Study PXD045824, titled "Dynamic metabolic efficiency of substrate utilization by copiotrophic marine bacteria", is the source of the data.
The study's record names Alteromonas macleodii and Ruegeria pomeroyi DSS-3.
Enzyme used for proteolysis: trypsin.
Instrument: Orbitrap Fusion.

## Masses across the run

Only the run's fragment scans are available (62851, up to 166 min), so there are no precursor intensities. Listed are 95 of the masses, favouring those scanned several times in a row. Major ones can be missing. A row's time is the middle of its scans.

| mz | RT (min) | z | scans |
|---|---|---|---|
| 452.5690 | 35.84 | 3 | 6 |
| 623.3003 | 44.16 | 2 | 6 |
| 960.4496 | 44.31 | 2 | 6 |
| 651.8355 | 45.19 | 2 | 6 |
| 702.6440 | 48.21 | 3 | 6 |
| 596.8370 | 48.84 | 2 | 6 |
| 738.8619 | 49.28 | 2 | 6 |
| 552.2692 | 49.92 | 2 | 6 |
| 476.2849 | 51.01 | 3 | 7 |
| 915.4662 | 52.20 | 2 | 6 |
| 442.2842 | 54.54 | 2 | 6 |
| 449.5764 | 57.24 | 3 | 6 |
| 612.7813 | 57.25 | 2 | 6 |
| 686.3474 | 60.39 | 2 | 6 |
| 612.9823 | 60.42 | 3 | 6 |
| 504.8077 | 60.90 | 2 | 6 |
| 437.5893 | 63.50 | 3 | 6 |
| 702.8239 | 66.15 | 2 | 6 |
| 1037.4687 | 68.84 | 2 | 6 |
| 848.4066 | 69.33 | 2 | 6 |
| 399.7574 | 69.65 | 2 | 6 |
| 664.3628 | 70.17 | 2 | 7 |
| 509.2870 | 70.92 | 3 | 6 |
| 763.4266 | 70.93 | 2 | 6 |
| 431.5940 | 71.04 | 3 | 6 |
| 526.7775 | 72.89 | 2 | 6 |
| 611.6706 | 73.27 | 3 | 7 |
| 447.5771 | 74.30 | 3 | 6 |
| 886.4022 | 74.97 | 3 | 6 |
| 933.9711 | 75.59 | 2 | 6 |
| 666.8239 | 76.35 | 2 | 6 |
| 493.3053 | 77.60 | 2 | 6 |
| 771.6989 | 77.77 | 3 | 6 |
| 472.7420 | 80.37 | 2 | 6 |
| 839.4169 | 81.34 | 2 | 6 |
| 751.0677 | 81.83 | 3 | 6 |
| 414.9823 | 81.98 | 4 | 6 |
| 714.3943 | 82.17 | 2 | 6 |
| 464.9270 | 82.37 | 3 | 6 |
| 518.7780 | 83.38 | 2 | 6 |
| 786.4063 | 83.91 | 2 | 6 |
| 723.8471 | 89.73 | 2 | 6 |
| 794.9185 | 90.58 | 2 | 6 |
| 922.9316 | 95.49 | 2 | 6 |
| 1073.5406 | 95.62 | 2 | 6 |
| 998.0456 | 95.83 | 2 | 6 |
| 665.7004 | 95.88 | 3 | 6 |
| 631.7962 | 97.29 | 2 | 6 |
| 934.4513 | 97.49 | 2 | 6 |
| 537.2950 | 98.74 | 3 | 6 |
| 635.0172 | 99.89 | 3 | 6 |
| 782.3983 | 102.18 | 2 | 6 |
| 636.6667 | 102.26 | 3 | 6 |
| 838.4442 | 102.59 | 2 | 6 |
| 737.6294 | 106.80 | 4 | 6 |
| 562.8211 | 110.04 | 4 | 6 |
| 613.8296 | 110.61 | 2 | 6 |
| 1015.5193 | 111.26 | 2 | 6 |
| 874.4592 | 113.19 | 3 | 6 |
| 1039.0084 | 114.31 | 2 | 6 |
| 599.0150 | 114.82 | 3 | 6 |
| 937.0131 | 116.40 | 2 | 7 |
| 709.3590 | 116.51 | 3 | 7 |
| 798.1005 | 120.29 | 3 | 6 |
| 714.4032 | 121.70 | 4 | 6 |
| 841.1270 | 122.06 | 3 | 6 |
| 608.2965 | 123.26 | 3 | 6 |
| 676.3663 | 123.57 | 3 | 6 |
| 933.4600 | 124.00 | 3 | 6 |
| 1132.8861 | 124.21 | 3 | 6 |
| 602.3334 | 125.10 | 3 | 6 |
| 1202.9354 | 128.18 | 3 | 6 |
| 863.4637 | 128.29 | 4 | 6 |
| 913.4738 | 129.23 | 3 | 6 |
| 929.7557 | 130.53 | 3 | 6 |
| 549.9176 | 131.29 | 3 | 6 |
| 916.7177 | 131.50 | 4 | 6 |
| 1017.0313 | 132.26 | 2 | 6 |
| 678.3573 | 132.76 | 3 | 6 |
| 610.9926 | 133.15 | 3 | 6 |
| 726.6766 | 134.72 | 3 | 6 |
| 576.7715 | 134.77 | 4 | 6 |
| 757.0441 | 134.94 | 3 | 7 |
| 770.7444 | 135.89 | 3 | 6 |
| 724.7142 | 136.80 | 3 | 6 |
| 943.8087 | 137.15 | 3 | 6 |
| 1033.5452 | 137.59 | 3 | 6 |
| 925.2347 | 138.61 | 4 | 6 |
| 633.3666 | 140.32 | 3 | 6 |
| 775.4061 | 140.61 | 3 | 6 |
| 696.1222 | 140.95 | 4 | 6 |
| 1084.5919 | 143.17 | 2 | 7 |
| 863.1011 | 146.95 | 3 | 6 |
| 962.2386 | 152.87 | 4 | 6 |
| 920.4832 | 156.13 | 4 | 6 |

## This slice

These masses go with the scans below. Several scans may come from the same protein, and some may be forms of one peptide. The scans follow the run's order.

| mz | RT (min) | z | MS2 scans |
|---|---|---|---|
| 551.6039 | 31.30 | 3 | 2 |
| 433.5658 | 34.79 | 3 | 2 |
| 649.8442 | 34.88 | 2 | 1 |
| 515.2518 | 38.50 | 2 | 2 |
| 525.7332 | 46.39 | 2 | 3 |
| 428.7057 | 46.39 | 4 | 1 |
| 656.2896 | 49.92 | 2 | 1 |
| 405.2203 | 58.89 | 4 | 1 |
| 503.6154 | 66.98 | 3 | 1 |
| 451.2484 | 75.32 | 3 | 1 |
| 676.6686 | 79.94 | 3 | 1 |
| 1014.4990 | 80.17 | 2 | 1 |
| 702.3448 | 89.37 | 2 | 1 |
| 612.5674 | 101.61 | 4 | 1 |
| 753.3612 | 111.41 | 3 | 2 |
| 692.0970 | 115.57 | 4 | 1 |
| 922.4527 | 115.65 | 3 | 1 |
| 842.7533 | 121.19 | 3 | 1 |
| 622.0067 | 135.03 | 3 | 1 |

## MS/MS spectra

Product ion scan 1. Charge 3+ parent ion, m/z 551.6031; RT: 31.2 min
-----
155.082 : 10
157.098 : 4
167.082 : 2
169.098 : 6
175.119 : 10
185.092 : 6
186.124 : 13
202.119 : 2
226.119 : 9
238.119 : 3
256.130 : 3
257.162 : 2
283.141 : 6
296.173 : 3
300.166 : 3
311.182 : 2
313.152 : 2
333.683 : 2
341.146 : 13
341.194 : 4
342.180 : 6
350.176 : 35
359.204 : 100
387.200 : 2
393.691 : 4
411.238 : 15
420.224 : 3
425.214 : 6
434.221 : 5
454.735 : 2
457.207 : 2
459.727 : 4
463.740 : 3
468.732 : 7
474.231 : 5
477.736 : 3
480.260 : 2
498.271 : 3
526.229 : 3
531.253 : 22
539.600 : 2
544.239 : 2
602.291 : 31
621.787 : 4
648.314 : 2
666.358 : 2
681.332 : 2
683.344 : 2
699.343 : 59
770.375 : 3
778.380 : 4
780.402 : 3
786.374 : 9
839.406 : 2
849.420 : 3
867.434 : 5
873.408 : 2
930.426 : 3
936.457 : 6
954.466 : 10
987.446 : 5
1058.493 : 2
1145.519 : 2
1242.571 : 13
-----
Peak annotations: b2 at 155.082, internal-PS-CO at 157.098, internal-PS-H2O at 167.082, internal-PA at 169.098, y1 at 175.119, internal-PS at 185.092, internal-GK at 186.124, b3 at 226.119, internal-PSA-H2O at 238.119, internal-PSA at 256.130, internal-AGK at 257.162, b4 at 283.141, internal-PSAG at 313.152, b8++ at 333.683, internal-PAGD at 341.146, y3-H2O at 341.194, y3-NH3 at 342.180, y7++ at 350.176, y3 at 359.204, y8++ at 393.691, b5 at 411.238, b11-H2O++ at 425.214, b11++ at 434.221, y4-NH3 at 457.207, b12-H2O++ at 468.732, y4 at 474.231, b12++ at 477.736, y5 at 531.253, y6 at 602.291, y14++ at 621.787, b8 at 666.358, y7-H2O at 681.332, y7 at 699.343, y18++ at 778.380, b10 at 780.402, y8 at 786.374, b11-H2O at 849.420, b11 at 867.434, y9 at 873.408, y10 at 930.426, b12-H2O at 936.457, b12 at 954.466, y11 at 987.446, y12 at 1058.493, y13 at 1145.519, y14 at 1242.571
Sequence: PGAGKPSAGGSSPAGDPSR
Match probability: 90%

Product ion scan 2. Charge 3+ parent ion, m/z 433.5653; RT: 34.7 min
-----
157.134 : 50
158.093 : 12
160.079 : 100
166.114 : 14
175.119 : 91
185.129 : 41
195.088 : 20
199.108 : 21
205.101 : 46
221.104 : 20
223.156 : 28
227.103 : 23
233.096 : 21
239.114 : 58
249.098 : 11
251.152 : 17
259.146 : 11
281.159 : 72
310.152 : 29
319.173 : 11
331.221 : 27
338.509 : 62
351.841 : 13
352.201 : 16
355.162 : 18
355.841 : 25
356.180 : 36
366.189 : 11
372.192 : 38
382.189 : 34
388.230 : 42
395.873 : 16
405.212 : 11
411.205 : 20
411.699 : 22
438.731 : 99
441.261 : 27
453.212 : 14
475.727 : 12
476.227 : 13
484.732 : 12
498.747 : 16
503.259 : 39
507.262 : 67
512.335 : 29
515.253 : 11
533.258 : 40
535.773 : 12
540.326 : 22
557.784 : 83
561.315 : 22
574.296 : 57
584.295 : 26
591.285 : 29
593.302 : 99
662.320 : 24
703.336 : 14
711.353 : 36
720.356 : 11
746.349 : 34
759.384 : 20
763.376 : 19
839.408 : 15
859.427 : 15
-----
Peak annotations: a2 at 157.134, y1-NH3 at 158.093, y2++ at 166.114, y1 at 175.119, b2 at 185.129, internal-TH-H2O at 221.104, internal-HI-CO at 223.156, internal-TH at 239.114, internal-HI at 251.152, y4++ at 281.159, internal-ATH at 310.152, y2 at 331.221, y8+++ at 338.509, internal-THI at 352.201, y9+++ at 372.192, y6++ at 382.189, y10+++ at 395.873, y7++ at 438.731, internal-HISD at 453.212, y8-NH3++ at 498.747, y8++ at 507.262, y9++ at 557.784, y4 at 561.315, y10-H2O++ at 584.295, y10++ at 593.302, y6-NH3 at 746.349, y6 at 763.376, y7-NH3 at 859.427
Sequence: IATHISDTERR
Match probability: 99%
Further peaks fit a co-eluting peptide: MTPEQHADAAAR (3+), giving b2 at 233.096, y4 at 388.230, y5 at 503.259, y6 at 574.296, y7 at 711.353, y8 at 839.408

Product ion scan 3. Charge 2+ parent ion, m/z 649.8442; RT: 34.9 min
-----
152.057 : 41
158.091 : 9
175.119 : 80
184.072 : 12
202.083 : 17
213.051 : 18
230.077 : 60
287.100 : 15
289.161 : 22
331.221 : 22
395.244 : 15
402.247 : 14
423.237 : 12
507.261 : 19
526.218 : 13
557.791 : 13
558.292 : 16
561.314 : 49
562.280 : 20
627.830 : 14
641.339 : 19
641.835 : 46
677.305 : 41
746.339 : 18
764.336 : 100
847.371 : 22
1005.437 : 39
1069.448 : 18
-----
The same neutral mass as scan 2, at another charge and at about the same time. Shared peaks include that scan's y1, y2, y4 and y8++.
Peak annotations: y1-NH3 at 158.091, y1 at 175.119, y2 at 331.221, a4 at 395.244, b4 at 423.237, y8++ at 507.261, y4 at 561.314, prec-NH3++ at 641.339, y6-NH3 at 746.339
Sequence: IATHISDTERR
Match probability: 99%
Further peaks fit a co-eluting peptide: NDGTM[Oxidation]SDC[Carbamidomethyl]LNR (2+), giving b2 at 230.077, b3 at 287.100, y2 at 289.161, y3 at 402.247, y4 at 562.280, y5 at 677.305, y6 at 764.336, y9 at 1069.448

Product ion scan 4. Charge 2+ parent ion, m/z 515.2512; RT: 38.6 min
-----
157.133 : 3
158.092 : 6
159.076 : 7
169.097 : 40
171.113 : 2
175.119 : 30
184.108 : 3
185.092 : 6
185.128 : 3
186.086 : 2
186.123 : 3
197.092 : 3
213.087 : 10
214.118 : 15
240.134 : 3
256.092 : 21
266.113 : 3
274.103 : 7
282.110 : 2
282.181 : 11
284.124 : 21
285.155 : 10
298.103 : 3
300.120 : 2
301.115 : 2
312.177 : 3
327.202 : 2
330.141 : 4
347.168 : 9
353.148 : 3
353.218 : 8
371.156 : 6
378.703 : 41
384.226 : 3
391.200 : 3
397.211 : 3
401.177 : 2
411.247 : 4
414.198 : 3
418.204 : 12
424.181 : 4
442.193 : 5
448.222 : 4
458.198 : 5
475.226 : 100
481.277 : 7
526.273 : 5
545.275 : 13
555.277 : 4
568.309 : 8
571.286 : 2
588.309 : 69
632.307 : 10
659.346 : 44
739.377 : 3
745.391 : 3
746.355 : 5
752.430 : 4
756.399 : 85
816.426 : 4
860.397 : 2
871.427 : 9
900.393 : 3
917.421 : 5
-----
Peak annotations: internal-AL-CO at 157.133, y1-NH3 at 158.092, b2 at 159.076, internal-PA at 169.097, internal-LG at 171.113, y1 at 175.119, internal-DP-CO at 185.092, internal-AL at 185.128, internal-GAG at 186.086, internal-DP at 213.087, b3-H2O at 256.092, b3 at 274.103, internal-SDP-H2O at 282.110, internal-PAL at 282.181, internal-DPA at 284.124, internal-SDP at 300.120, internal-GAGD at 301.115, y3-NH3 at 330.141, y3 at 347.168, b4-H2O at 353.148, b4 at 371.156, y8++ at 378.703, y4-NH3 at 401.177, a5 at 414.198, y4 at 418.204, b5-H2O at 424.181, b5 at 442.193, y5-NH3 at 458.198, y5 at 475.226, b6 at 555.277, y6-NH3 at 571.286, y6 at 588.309, y7 at 659.346, y8-NH3 at 739.377, y8 at 756.399, y9 at 871.427
Sequence: ASDPALGAGDR
Match probability: 99%

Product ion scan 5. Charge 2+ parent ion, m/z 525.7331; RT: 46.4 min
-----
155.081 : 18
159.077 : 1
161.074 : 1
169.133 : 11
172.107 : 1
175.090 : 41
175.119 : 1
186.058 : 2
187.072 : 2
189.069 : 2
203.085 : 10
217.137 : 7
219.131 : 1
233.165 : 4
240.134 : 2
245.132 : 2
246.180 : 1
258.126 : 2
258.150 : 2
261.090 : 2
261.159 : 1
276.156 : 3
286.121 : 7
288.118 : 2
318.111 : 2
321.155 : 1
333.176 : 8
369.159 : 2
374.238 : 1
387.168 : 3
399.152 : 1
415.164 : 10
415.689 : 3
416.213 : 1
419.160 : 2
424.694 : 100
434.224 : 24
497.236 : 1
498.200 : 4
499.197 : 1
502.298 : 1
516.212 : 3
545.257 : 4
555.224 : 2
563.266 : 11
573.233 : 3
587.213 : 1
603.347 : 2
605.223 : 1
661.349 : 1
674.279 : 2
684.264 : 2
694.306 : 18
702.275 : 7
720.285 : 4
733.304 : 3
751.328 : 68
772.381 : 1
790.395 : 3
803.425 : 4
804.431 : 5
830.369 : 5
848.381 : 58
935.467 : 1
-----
Peak annotations: internal-PG at 155.081, internal-TG at 159.077, internal-GM-CO at 161.074, a2 at 175.090, internal-GE at 187.072, internal-GM at 189.069, b2 at 203.085, internal-ME at 261.090, y2 at 276.156, internal-MPG at 286.121, internal-ETG at 288.118, internal-GME at 318.111, y3 at 333.176, internal-PGME at 415.164, y8-H2O++ at 415.689, y4-H2O at 416.213, internal-GMET at 419.160, y8++ at 424.694, y4 at 434.224, internal-PGMET at 516.212, y5-H2O at 545.257, y5 at 563.266, internal-PGMETG at 573.233, y6 at 694.306, y7 at 751.328, y8-H2O at 830.369, y8 at 848.381
Sequence: AMPGMETGEK
Match probability: 99%

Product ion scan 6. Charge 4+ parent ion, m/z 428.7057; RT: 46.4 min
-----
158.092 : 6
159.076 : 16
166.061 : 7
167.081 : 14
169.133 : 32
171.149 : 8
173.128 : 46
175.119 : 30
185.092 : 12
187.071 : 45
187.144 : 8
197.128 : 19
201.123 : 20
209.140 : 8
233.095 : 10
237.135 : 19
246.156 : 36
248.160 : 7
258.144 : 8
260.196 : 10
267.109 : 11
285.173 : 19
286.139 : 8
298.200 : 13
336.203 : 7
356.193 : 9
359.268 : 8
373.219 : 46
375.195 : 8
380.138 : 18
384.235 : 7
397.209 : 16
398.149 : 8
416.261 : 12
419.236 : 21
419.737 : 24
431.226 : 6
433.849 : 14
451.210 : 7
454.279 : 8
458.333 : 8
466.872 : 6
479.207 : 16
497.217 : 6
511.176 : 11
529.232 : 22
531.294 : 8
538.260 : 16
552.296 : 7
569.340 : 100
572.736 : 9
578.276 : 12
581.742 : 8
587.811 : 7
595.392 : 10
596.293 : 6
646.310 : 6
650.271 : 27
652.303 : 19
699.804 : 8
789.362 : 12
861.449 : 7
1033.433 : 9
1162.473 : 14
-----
Peak annotations: y1-NH3 at 158.092, y1 at 175.119, a2 at 187.144, b2-H2O at 197.128, y2 at 246.156, internal-VVH at 336.203, y3 at 375.195, y10+++ at 433.849, y11+++ at 466.872, internal-HEED at 511.176, y4 at 538.260, y9-H2O++ at 572.736, y9++ at 581.742, y10++ at 650.271, y5 at 652.303, y11++ at 699.804, y6 at 789.362, y8 at 1033.433, y9 at 1162.473
Sequence: LTVVHEEDHNYEAR
Match probability: 99%

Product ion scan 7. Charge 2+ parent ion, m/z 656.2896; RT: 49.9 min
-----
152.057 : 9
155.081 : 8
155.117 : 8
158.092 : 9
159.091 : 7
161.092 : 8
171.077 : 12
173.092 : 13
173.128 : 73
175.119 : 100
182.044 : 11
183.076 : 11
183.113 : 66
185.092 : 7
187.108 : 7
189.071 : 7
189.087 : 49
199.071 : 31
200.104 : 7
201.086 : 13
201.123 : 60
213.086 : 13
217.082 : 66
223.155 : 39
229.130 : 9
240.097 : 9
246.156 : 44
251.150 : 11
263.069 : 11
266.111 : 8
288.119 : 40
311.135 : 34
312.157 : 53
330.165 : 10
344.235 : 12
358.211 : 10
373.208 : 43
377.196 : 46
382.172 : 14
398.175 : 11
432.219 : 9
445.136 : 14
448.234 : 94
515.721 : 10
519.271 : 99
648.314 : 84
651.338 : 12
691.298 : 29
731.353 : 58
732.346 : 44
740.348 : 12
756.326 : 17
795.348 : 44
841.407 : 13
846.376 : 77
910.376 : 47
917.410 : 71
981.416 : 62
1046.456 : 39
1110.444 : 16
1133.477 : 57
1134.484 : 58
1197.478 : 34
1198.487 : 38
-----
Peak annotations: -
Sequence: unidentified

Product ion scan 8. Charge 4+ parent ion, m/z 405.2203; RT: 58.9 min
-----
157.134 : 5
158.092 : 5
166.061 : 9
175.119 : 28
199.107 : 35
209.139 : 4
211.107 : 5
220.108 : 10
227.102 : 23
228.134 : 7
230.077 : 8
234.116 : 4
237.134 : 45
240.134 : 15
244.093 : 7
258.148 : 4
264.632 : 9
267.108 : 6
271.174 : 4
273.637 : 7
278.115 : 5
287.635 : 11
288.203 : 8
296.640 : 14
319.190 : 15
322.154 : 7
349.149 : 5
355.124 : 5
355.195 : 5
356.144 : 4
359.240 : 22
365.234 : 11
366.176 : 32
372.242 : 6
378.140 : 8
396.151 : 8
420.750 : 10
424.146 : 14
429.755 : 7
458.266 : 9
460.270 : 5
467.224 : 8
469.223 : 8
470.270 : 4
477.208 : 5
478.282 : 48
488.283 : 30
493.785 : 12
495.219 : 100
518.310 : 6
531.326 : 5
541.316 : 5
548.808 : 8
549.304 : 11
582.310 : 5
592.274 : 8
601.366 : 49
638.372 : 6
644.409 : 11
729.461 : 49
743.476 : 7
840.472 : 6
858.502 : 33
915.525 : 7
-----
Peak annotations: y1-NH3 at 158.092, y1 at 175.119, internal-EP-CO at 199.107, a2 at 209.139, internal-EP at 227.102, b2 at 237.134, internal-HE at 267.108, y2-NH3 at 271.174, b5-H2O++ at 287.635, y2 at 288.203, b5++ at 296.640, y8+++ at 319.190, internal-PEK at 355.195, internal-EEP at 356.144, y3 at 359.240, y6++ at 365.234, b3 at 366.176, internal-HEE-H2O at 378.140, internal-HEE at 396.151, y7-H2O++ at 420.750, y7++ at 429.755, a4 at 467.224, y4-H2O at 470.270, b4-H2O at 477.208, y8++ at 478.282, y4 at 488.283, b4 at 495.219, b5 at 592.274, y5 at 601.366, y6 at 729.461, y7 at 858.502
Sequence: VHEEPAPEKLEALR
Match probability: 99%
Further peaks fit a co-eluting peptide: VQAGDVLRVEK (3+), giving b2 at 228.134, y4 at 531.326, y5 at 644.409, y6 at 743.476, y8 at 915.525

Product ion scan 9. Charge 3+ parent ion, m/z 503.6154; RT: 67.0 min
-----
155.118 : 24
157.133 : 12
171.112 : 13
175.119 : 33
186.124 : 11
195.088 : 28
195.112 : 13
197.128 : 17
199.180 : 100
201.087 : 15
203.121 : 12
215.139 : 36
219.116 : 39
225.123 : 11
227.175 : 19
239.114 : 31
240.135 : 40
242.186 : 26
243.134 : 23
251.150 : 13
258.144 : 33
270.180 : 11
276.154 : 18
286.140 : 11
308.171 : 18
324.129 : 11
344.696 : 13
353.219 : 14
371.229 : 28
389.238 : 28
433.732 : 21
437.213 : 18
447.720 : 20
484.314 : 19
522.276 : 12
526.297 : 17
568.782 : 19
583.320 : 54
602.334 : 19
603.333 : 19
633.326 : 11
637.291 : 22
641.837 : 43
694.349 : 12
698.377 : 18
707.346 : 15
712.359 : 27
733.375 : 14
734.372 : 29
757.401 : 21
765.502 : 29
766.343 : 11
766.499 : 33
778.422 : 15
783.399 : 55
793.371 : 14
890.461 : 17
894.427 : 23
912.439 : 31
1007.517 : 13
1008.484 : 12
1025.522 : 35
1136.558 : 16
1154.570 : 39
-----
Peak annotations: internal-GH at 195.088, a2 at 199.180, internal-EA at 201.087, internal-EL-CO at 215.139, internal-EL-H2O at 225.123, b2 at 227.175, internal-LK at 242.186, internal-EL at 243.134, internal-HL at 251.150, y2-H2O at 258.144, y2 at 276.154, internal-GHL at 308.171, internal-EGH at 324.129, y3-H2O at 371.229, y3 at 389.238, internal-EGHL at 437.213, y8-H2O++ at 447.720, b4 at 484.314, y4 at 526.297, y10-H2O++ at 568.782, y5 at 583.320, y11-NH3++ at 633.326, y11++ at 641.837, y6-H2O at 694.349, y12++ at 698.377, y6 at 712.359, y7 at 783.399, y8-H2O at 894.427, y8 at 912.439, y9-H2O at 1007.517, y9 at 1025.522, y10-H2O at 1136.558, y10 at 1154.570
Sequence: ILKELEAEGHLEK
Match probability: 99%

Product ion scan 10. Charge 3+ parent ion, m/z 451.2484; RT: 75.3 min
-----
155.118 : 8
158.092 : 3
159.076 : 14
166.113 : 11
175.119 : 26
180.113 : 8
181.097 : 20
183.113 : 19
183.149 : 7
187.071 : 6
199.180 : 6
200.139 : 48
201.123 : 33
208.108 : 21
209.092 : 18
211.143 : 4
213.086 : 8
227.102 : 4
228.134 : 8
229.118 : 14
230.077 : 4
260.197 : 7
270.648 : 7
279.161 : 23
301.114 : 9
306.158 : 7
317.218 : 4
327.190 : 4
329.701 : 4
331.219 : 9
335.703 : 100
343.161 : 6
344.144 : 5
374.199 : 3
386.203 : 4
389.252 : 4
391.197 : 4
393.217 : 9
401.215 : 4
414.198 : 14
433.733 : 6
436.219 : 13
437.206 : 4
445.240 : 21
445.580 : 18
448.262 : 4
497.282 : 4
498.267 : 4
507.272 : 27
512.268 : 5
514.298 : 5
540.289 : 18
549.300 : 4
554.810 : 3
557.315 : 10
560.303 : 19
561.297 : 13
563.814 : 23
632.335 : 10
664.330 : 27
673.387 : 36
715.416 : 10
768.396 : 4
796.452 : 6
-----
Peak annotations: y1-NH3 at 158.092, y2++ at 166.113, y1 at 175.119, internal-PL-CO at 183.149, internal-LD-CO at 201.123, b2-H2O at 208.108, b2-NH3 at 209.092, internal-PL at 211.143, internal-PE at 227.102, internal-LD at 229.118, y4-NH3++ at 270.648, y4++ at 279.161, y5-NH3++ at 327.190, y2 at 331.219, y5++ at 335.703, internal-DLD at 344.144, y6++ at 393.217, b4-H2O at 436.219, b4-NH3 at 437.206, y8-H2O++ at 498.267, y8++ at 507.272, y4-NH3 at 540.289, b5-H2O at 549.300, y9-H2O++ at 554.810, y4 at 557.315, y9++ at 563.814, b6-H2O at 664.330, y6-NH3 at 768.396
Sequence: QPLDLDLPERR
Match probability: 99%

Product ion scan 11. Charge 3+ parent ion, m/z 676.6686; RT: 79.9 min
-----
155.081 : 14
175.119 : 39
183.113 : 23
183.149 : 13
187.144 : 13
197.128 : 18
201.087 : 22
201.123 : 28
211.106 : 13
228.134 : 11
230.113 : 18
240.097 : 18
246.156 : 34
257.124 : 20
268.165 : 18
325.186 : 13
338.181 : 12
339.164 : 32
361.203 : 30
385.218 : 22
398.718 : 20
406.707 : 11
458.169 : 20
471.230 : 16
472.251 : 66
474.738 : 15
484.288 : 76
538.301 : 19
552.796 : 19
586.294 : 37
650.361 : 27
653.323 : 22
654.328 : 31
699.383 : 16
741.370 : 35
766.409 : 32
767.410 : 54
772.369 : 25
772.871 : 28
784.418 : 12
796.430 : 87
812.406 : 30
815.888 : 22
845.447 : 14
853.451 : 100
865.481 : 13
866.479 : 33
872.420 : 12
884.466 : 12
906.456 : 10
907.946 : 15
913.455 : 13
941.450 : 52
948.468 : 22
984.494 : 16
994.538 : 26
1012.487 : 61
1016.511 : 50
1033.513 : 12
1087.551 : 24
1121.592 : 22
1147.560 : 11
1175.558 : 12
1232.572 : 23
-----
Peak annotations: internal-GP at 155.081, y1 at 175.119, internal-VP at 197.128, internal-AE at 201.087, internal-LN at 228.134, y2 at 246.156, internal-GPL at 268.165, internal-PLN at 325.186, b3 at 385.218, y7++ at 398.718, b7++ at 406.707, internal-PC[Carbamidomethyl]AE at 458.169, b8++ at 471.230, y4 at 472.251, b4 at 484.288, y5 at 586.294, y6 at 699.383, b6 at 741.370, a7 at 784.418, y7 at 796.430, b7 at 812.406, y8 at 853.451, a8 at 913.455, b8 at 941.450, a9 at 984.494, b9 at 1012.487, y9 at 1016.511, y10 at 1087.551, a10 at 1147.560, b10 at 1175.558, b11 at 1232.572
Sequence: RVEVPC[Carbamidomethyl]AEAYGPLNPEAR
Match probability: 99%

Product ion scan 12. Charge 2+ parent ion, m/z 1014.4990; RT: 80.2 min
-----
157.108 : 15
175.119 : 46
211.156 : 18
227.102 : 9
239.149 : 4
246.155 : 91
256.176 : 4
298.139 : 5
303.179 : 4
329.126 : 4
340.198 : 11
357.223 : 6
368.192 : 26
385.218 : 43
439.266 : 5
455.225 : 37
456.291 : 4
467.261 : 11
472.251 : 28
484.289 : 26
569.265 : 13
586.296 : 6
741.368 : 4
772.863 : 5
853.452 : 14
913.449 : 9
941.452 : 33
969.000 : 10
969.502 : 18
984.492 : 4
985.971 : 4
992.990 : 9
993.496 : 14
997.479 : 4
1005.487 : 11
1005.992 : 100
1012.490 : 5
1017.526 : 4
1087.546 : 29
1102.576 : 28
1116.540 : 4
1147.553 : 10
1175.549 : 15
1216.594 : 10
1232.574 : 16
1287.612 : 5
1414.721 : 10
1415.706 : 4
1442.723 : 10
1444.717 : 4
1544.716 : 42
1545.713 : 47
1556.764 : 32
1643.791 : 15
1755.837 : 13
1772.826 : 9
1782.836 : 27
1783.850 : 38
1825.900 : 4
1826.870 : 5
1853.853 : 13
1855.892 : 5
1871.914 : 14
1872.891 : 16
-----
Same neutral mass as scan 11, at another charge and at about the same time. Recurring here: scan 11's b10, b11, y1, y2, y4, y5, y8 and y10.
Peak annotations: y1-H2O at 157.108, y1 at 175.119, internal-PE at 227.102, b2-NH3 at 239.149, y2 at 246.155, b2 at 256.176, internal-PEA at 298.139, internal-PC[Carbamidomethyl]A at 329.126, a3 at 357.223, b3-NH3 at 368.192, b3 at 385.218, y4-NH3 at 455.225, a4 at 456.291, b4-NH3 at 467.261, y4 at 472.251, b4 at 484.289, y5-NH3 at 569.265, y5 at 586.296, b6 at 741.368, y14++ at 772.863, y8 at 853.452, b8 at 941.452, a9 at 984.492, prec-H2O++ at 1005.487, prec-NH3++ at 1005.992, b9 at 1012.490, y10 at 1087.546, a10 at 1147.553, b10 at 1175.549, y11 at 1216.594, b11 at 1232.574, y12 at 1287.612, a13 at 1414.721, b13 at 1442.723, y14 at 1544.716, y14 M+1 at 1545.713, b14 at 1556.764, y15 at 1643.791, y16 at 1772.826, b16 at 1782.836, b16 M+1 at 1783.850, a17 at 1825.900, b17 at 1853.853, y17 at 1871.914
Sequence: RVEVPC[Carbamidomethyl]AEAYGPLNPEAR
Match probability: 99%

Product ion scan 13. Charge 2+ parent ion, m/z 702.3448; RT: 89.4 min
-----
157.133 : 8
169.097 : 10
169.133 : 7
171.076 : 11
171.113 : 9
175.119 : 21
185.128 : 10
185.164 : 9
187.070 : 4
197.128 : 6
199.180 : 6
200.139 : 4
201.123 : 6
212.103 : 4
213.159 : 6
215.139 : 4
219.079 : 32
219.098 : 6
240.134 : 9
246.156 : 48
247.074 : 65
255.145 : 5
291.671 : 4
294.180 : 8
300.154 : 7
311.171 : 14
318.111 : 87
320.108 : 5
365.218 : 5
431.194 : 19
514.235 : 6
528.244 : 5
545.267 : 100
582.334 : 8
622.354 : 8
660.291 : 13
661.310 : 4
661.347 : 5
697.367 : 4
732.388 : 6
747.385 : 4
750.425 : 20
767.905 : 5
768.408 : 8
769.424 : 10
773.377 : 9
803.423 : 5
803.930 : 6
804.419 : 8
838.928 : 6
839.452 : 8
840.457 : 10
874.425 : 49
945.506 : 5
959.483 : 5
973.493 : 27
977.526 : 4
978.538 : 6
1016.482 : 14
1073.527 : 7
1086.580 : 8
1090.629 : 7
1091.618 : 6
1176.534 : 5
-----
Peak annotations: internal-AL-CO at 157.133, y1 at 175.119, internal-AL at 185.128, internal-LV-CO at 185.164, internal-DA at 187.070, internal-TI-H2O at 197.128, internal-VT at 201.123, internal-LV at 213.159, internal-TI at 215.139, a2 at 219.079, y2 at 246.156, b2 at 247.074, b3 at 318.111, b4 at 431.194, y5-NH3 at 528.244, y5 at 545.267, y6 at 660.291, y7 at 773.377, y8 at 874.425, y9 at 973.493, y10 at 1086.580
Sequence: DMALVTIDPSDAR
Match probability: 99%

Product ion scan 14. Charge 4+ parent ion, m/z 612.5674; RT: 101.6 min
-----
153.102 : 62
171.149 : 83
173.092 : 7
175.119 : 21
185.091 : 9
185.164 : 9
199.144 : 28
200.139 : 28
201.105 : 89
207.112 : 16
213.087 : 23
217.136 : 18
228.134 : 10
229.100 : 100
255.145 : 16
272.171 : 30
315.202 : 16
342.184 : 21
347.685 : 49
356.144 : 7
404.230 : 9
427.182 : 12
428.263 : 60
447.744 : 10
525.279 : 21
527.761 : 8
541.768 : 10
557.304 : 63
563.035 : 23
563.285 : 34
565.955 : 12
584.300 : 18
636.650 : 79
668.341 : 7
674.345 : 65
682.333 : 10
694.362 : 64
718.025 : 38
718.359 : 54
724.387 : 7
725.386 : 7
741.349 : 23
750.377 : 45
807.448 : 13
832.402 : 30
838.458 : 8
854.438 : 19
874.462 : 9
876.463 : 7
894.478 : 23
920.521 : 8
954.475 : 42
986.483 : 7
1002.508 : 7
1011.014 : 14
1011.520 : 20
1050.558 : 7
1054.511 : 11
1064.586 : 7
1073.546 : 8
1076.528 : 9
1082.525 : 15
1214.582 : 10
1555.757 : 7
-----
Peak annotations: a2 at 171.149, y1 at 175.119, internal-PD-CO at 185.091, b2 at 199.144, internal-PM-CO at 201.105, internal-PD at 213.087, internal-PM at 229.100, y2-NH3 at 255.145, y2 at 272.171, internal-PML at 342.184, y6++ at 347.685, y7++ at 404.230, y4 at 428.263, y8++ at 447.744, y9++ at 527.761, y5 at 557.304, y20++++ at 563.035, y20++++ M+1 at 563.285, y15+++ at 565.955, y10++ at 584.300, y17+++ at 636.650, y18+++ at 674.345, y6 at 694.362, y19+++ at 718.025, y19+++ M+1 at 718.359, y20+++ at 750.377, y7 at 807.448, y8-H2O at 876.463, y8 at 894.478, y17++ at 954.475, y18-NH3++ at 1002.508, y18++ at 1011.014, y18++ M+1 at 1011.520, y9 at 1054.511, y19++ at 1076.528
Sequence: VVPMLPDRLSGDLC[Carbamidomethyl]SLHEGVPR
Match probability: 99%

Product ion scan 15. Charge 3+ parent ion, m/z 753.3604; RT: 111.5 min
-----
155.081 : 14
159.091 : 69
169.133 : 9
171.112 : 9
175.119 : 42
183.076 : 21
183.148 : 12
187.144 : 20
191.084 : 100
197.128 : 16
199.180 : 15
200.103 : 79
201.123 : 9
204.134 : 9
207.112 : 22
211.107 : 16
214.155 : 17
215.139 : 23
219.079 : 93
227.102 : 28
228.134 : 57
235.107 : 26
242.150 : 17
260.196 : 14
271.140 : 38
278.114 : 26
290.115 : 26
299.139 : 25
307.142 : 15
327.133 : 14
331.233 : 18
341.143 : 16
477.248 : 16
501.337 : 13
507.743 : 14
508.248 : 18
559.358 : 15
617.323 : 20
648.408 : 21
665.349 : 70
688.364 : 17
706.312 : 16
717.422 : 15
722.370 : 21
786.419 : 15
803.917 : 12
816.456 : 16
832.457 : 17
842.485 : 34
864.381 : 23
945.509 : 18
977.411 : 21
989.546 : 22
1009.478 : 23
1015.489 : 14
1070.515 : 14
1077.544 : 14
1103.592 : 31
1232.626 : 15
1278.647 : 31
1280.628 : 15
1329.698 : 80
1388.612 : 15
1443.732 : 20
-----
Peak annotations: a2 at 191.084, b2 at 219.079, internal-GLA at 242.150, y2 at 260.196, internal-AQA at 271.140, b3 at 290.115, y3 at 331.233, internal-NPE at 341.143, y5 at 501.337, y6 at 648.408, y12++ at 665.349, y13++ at 722.370, y8 at 842.485, y9 at 989.546, y10 at 1103.592, y11 at 1232.626, y12 at 1329.698, y13 at 1443.732
Sequence: SMAQAYYNPENFGHFGLALK
Match probability: 99%

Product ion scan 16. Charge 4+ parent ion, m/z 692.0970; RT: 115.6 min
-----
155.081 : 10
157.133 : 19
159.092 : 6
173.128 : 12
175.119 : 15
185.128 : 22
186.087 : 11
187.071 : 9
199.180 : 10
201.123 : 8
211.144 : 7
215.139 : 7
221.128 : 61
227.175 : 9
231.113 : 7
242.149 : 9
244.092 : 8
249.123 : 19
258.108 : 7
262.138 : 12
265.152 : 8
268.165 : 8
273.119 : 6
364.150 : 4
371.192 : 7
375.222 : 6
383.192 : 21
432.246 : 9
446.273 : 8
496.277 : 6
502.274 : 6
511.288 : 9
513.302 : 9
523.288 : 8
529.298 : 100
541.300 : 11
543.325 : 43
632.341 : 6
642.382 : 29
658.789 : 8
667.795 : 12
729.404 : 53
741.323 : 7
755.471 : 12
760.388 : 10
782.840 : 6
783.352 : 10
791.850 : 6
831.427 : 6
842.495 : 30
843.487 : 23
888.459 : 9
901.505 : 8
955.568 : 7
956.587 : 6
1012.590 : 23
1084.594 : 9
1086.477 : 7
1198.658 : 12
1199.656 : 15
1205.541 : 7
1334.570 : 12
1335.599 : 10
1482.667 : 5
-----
Peak annotations: a2 at 221.128, b2-H2O at 231.113, b2 at 249.123, y2 at 262.138, y5++ at 265.152, internal-IPG at 268.165, internal-SGQ at 273.119, b3 at 364.150, y3 at 375.222, internal-PGLD at 383.192, y4 at 432.246, y5-H2O at 511.288, y5 at 529.298, y6 at 642.382, b12-H2O++ at 658.789, b12++ at 667.795, b13++ at 741.323, y7 at 755.471, b14-H2O++ at 782.840, b14-NH3++ at 783.352, b14++ at 791.850, y11 at 1084.594, b11 at 1205.541, b12 at 1334.570
Sequence: TFDSSEGRDPLEFTVGSGQIIPGLDK
Match probability: 99%
Further peaks fit a co-eluting peptide: LAGEGLIWPLASR (2+), giving y1 at 175.119, b2 at 185.128, b3 at 242.149, b4 at 371.192, y4 at 446.273, b6 at 541.300, y5 at 543.325, y6 at 729.404, y8 at 955.568, y9 at 1012.590, y11 at 1198.658

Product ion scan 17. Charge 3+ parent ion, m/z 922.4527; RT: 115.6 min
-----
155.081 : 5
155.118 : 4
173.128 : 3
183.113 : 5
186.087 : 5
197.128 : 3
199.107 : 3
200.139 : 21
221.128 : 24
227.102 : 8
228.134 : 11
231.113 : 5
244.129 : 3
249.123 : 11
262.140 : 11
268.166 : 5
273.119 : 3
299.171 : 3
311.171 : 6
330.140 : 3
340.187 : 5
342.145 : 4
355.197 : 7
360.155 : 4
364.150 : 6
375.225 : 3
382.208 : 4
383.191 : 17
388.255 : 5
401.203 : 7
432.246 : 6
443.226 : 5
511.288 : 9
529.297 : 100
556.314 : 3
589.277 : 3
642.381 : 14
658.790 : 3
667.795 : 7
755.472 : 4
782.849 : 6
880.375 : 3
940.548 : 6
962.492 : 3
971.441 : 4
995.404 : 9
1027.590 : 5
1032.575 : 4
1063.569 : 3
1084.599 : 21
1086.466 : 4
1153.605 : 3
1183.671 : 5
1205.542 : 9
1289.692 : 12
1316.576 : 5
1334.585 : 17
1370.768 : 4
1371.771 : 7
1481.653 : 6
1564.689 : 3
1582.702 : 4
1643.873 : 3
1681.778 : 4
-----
The same neutral mass as scan 16, in a different charge state and at about the same time. Shared peaks include that scan's b12++, y2, y3, y4, y5, y6, y7 and y11.
Peak annotations: internal-PG at 155.081, internal-GQ at 186.087, a2 at 221.128, b2-H2O at 231.113, y2-H2O at 244.129, b2 at 249.123, y2 at 262.140, internal-IPG at 268.166, internal-SGQ at 273.119, internal-GQI at 299.171, internal-GSGQ at 330.140, internal-PLE at 340.187, b3 at 364.150, y3 at 375.225, internal-PGLD at 383.191, y4 at 432.246, y5-H2O at 511.288, y5 at 529.297, y6 at 642.381, b12-H2O++ at 658.790, b12++ at 667.795, y7 at 755.472, b14-H2O++ at 782.849, b8 at 880.375, y9 at 940.548, b9 at 995.404, y11 at 1084.599, y12 at 1183.671, b11 at 1205.542, b12-H2O at 1316.576, b12 at 1334.585, b13 at 1481.653, b14-H2O at 1564.689, b14 at 1582.702, b15 at 1681.778
Sequence: TFDSSEGRDPLEFTVGSGQIIPGLDK
Match probability: 90%

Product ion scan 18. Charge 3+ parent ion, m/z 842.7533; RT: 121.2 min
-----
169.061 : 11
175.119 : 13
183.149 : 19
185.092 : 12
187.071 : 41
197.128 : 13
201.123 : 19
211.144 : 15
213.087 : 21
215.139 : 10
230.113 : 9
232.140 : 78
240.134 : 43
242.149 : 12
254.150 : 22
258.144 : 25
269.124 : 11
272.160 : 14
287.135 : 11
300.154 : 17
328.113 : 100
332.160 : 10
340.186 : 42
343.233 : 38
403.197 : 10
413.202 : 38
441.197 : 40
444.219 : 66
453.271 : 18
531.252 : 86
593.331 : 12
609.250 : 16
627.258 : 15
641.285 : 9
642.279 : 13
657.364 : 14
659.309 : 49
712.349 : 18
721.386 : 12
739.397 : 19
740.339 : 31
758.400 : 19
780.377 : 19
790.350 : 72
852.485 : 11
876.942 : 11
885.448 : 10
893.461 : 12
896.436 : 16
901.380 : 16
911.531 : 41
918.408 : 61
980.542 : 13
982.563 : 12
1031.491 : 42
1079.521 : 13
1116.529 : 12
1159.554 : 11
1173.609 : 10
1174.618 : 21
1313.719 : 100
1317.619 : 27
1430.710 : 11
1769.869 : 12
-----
Peak annotations: b2-H2O at 169.061, y1 at 175.119, internal-IP-CO at 183.149, internal-SP at 185.092, b2 at 187.071, internal-IP at 211.144, internal-PD at 213.087, internal-TQ at 230.113, y2 at 232.140, internal-QL at 242.149, internal-GTQ-H2O at 269.124, a3 at 272.160, internal-GTQ at 287.135, b3 at 300.154, internal-PDD at 328.113, internal-IPDD at 441.197, y4 at 444.219, y5 at 531.252, b6-H2O at 609.250, b6 at 627.258, y6-NH3 at 642.279, y6 at 659.309, a7 at 712.349, b7 at 740.339, y14++ at 780.377, y7 at 790.350, y8-NH3 at 901.380, y8 at 918.408, y9 at 1031.491, y10 at 1159.554, y12 at 1317.619, y13 at 1430.710
Sequence: EGIPDDIP[Oxidation]LELGTQLQMQSPDGR at M+1
Match probability: 90%

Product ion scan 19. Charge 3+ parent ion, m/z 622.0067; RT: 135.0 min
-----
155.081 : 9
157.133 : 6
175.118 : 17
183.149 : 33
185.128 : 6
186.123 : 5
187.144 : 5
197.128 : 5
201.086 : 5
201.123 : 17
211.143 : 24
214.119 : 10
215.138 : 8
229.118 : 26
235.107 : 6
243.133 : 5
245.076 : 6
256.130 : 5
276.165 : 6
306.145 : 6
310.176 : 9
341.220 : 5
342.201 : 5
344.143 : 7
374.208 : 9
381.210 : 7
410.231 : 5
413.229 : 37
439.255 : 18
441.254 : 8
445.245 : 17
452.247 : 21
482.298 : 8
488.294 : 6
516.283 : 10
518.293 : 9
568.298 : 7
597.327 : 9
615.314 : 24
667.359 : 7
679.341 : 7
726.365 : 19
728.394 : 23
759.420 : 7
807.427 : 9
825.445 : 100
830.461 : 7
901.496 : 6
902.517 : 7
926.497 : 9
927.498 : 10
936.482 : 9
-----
Peak annotations: internal-GP at 155.081, internal-PL-CO at 183.149, internal-LT-CO at 187.144, internal-LT-H2O at 197.128, internal-LD-CO at 201.123, internal-PL at 211.143, internal-LT at 215.138, internal-LD at 229.118, internal-YA at 235.107, internal-DE at 245.076, b3 at 256.130, internal-YAA at 306.145, y2 at 310.176, internal-LLD at 342.201, internal-DEV at 344.143, internal-PLY at 374.208, y3 at 381.210, y7++ at 413.229, internal-PLLD at 439.255, internal-PLYA at 445.245, y4 at 452.247, b5 at 482.298, internal-PLYAA at 516.283, internal-PLLDE at 568.298, b6 at 597.327, y5 at 615.314, internal-PLYAAY at 679.341, b7 at 726.365, y6 at 728.394, b8-H2O at 807.427, b8 at 825.445, y8 at 926.497, y8 M+1 at 927.498
Sequence: TGPLLDEVLTPLYAAYK
Match probability: 99%

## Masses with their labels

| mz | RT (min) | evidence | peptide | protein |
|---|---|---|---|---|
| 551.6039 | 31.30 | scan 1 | PGAGKPSAGGSSPAGDPSR | - |
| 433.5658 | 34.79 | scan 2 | IATHISDTERR | rnr |
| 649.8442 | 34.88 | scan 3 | IATHISDTERR | rnr |
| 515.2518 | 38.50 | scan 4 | ASDPALGAGDR | rnr |
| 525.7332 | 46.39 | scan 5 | AMPGMETGEK | Peptidyl-prolyl cis-trans isomerase (Q5LKE3) |
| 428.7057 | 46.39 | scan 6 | LTVVHEEDHNYEAR | rnr |
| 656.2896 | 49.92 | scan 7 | unlabelled | - |
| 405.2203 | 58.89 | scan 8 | VHEEPAPEKLEALR | rnr |
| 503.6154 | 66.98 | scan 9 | ILKELEAEGHLEK | rnr |
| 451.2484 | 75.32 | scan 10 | QPLDLDLPERR | rnr |
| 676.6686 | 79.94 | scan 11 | RVEVPC[Carbamidomethyl]AEAYGPLNPEAR | Peptidyl-prolyl cis-trans isomerase (Q5LKE3) |
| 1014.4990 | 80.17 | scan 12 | RVEVPC[Carbamidomethyl]AEAYGPLNPEAR | Peptidyl-prolyl cis-trans isomerase (Q5LKE3) |
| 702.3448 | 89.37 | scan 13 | DMALVTIDPSDAR | rnr |
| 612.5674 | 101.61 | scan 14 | VVPMLPDRLSGDLC[Carbamidomethyl]SLHEGVPR | rnr |
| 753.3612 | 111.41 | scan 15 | SMAQAYYNPENFGHFGLALK | rnr |
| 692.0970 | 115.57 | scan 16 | TFDSSEGRDPLEFTVGSGQIIPGLDK | Peptidyl-prolyl cis-trans isomerase (Q5LKE3) |
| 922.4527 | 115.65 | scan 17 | TFDSSEGRDPLEFTVGSGQIIPGLDK | Peptidyl-prolyl cis-trans isomerase (Q5LKE3) |
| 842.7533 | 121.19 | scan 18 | EGIPDDIP[Oxidation]LELGTQLQMQSPDGR at M+1 | Peptidyl-prolyl cis-trans isomerase (Q5LKE3) |
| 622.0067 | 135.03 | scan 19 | TGPLLDEVLTPLYAAYK | rnr |

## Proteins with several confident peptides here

- Scans 2, 3, 4, 6, 8, 9, 10, 13, 14, 15 and 19: 10 peptides of Ribonuclease R (rnr, Q5LN82). These scans cover residues 43-55, 105-115, 120-133, 254-266, 322-343, 391-407, 417-427, 477-490, 534-553 and 596-606 of its 752 residues.
- Scans 5, 11, 12, 16, 17 and 18: 4 peptides of Peptidyl-prolyl cis-trans isomerase (SPOA0438, Q5LKE3). These scans cover residues 23-58, 60-77 and 83-105 of its 142 residues.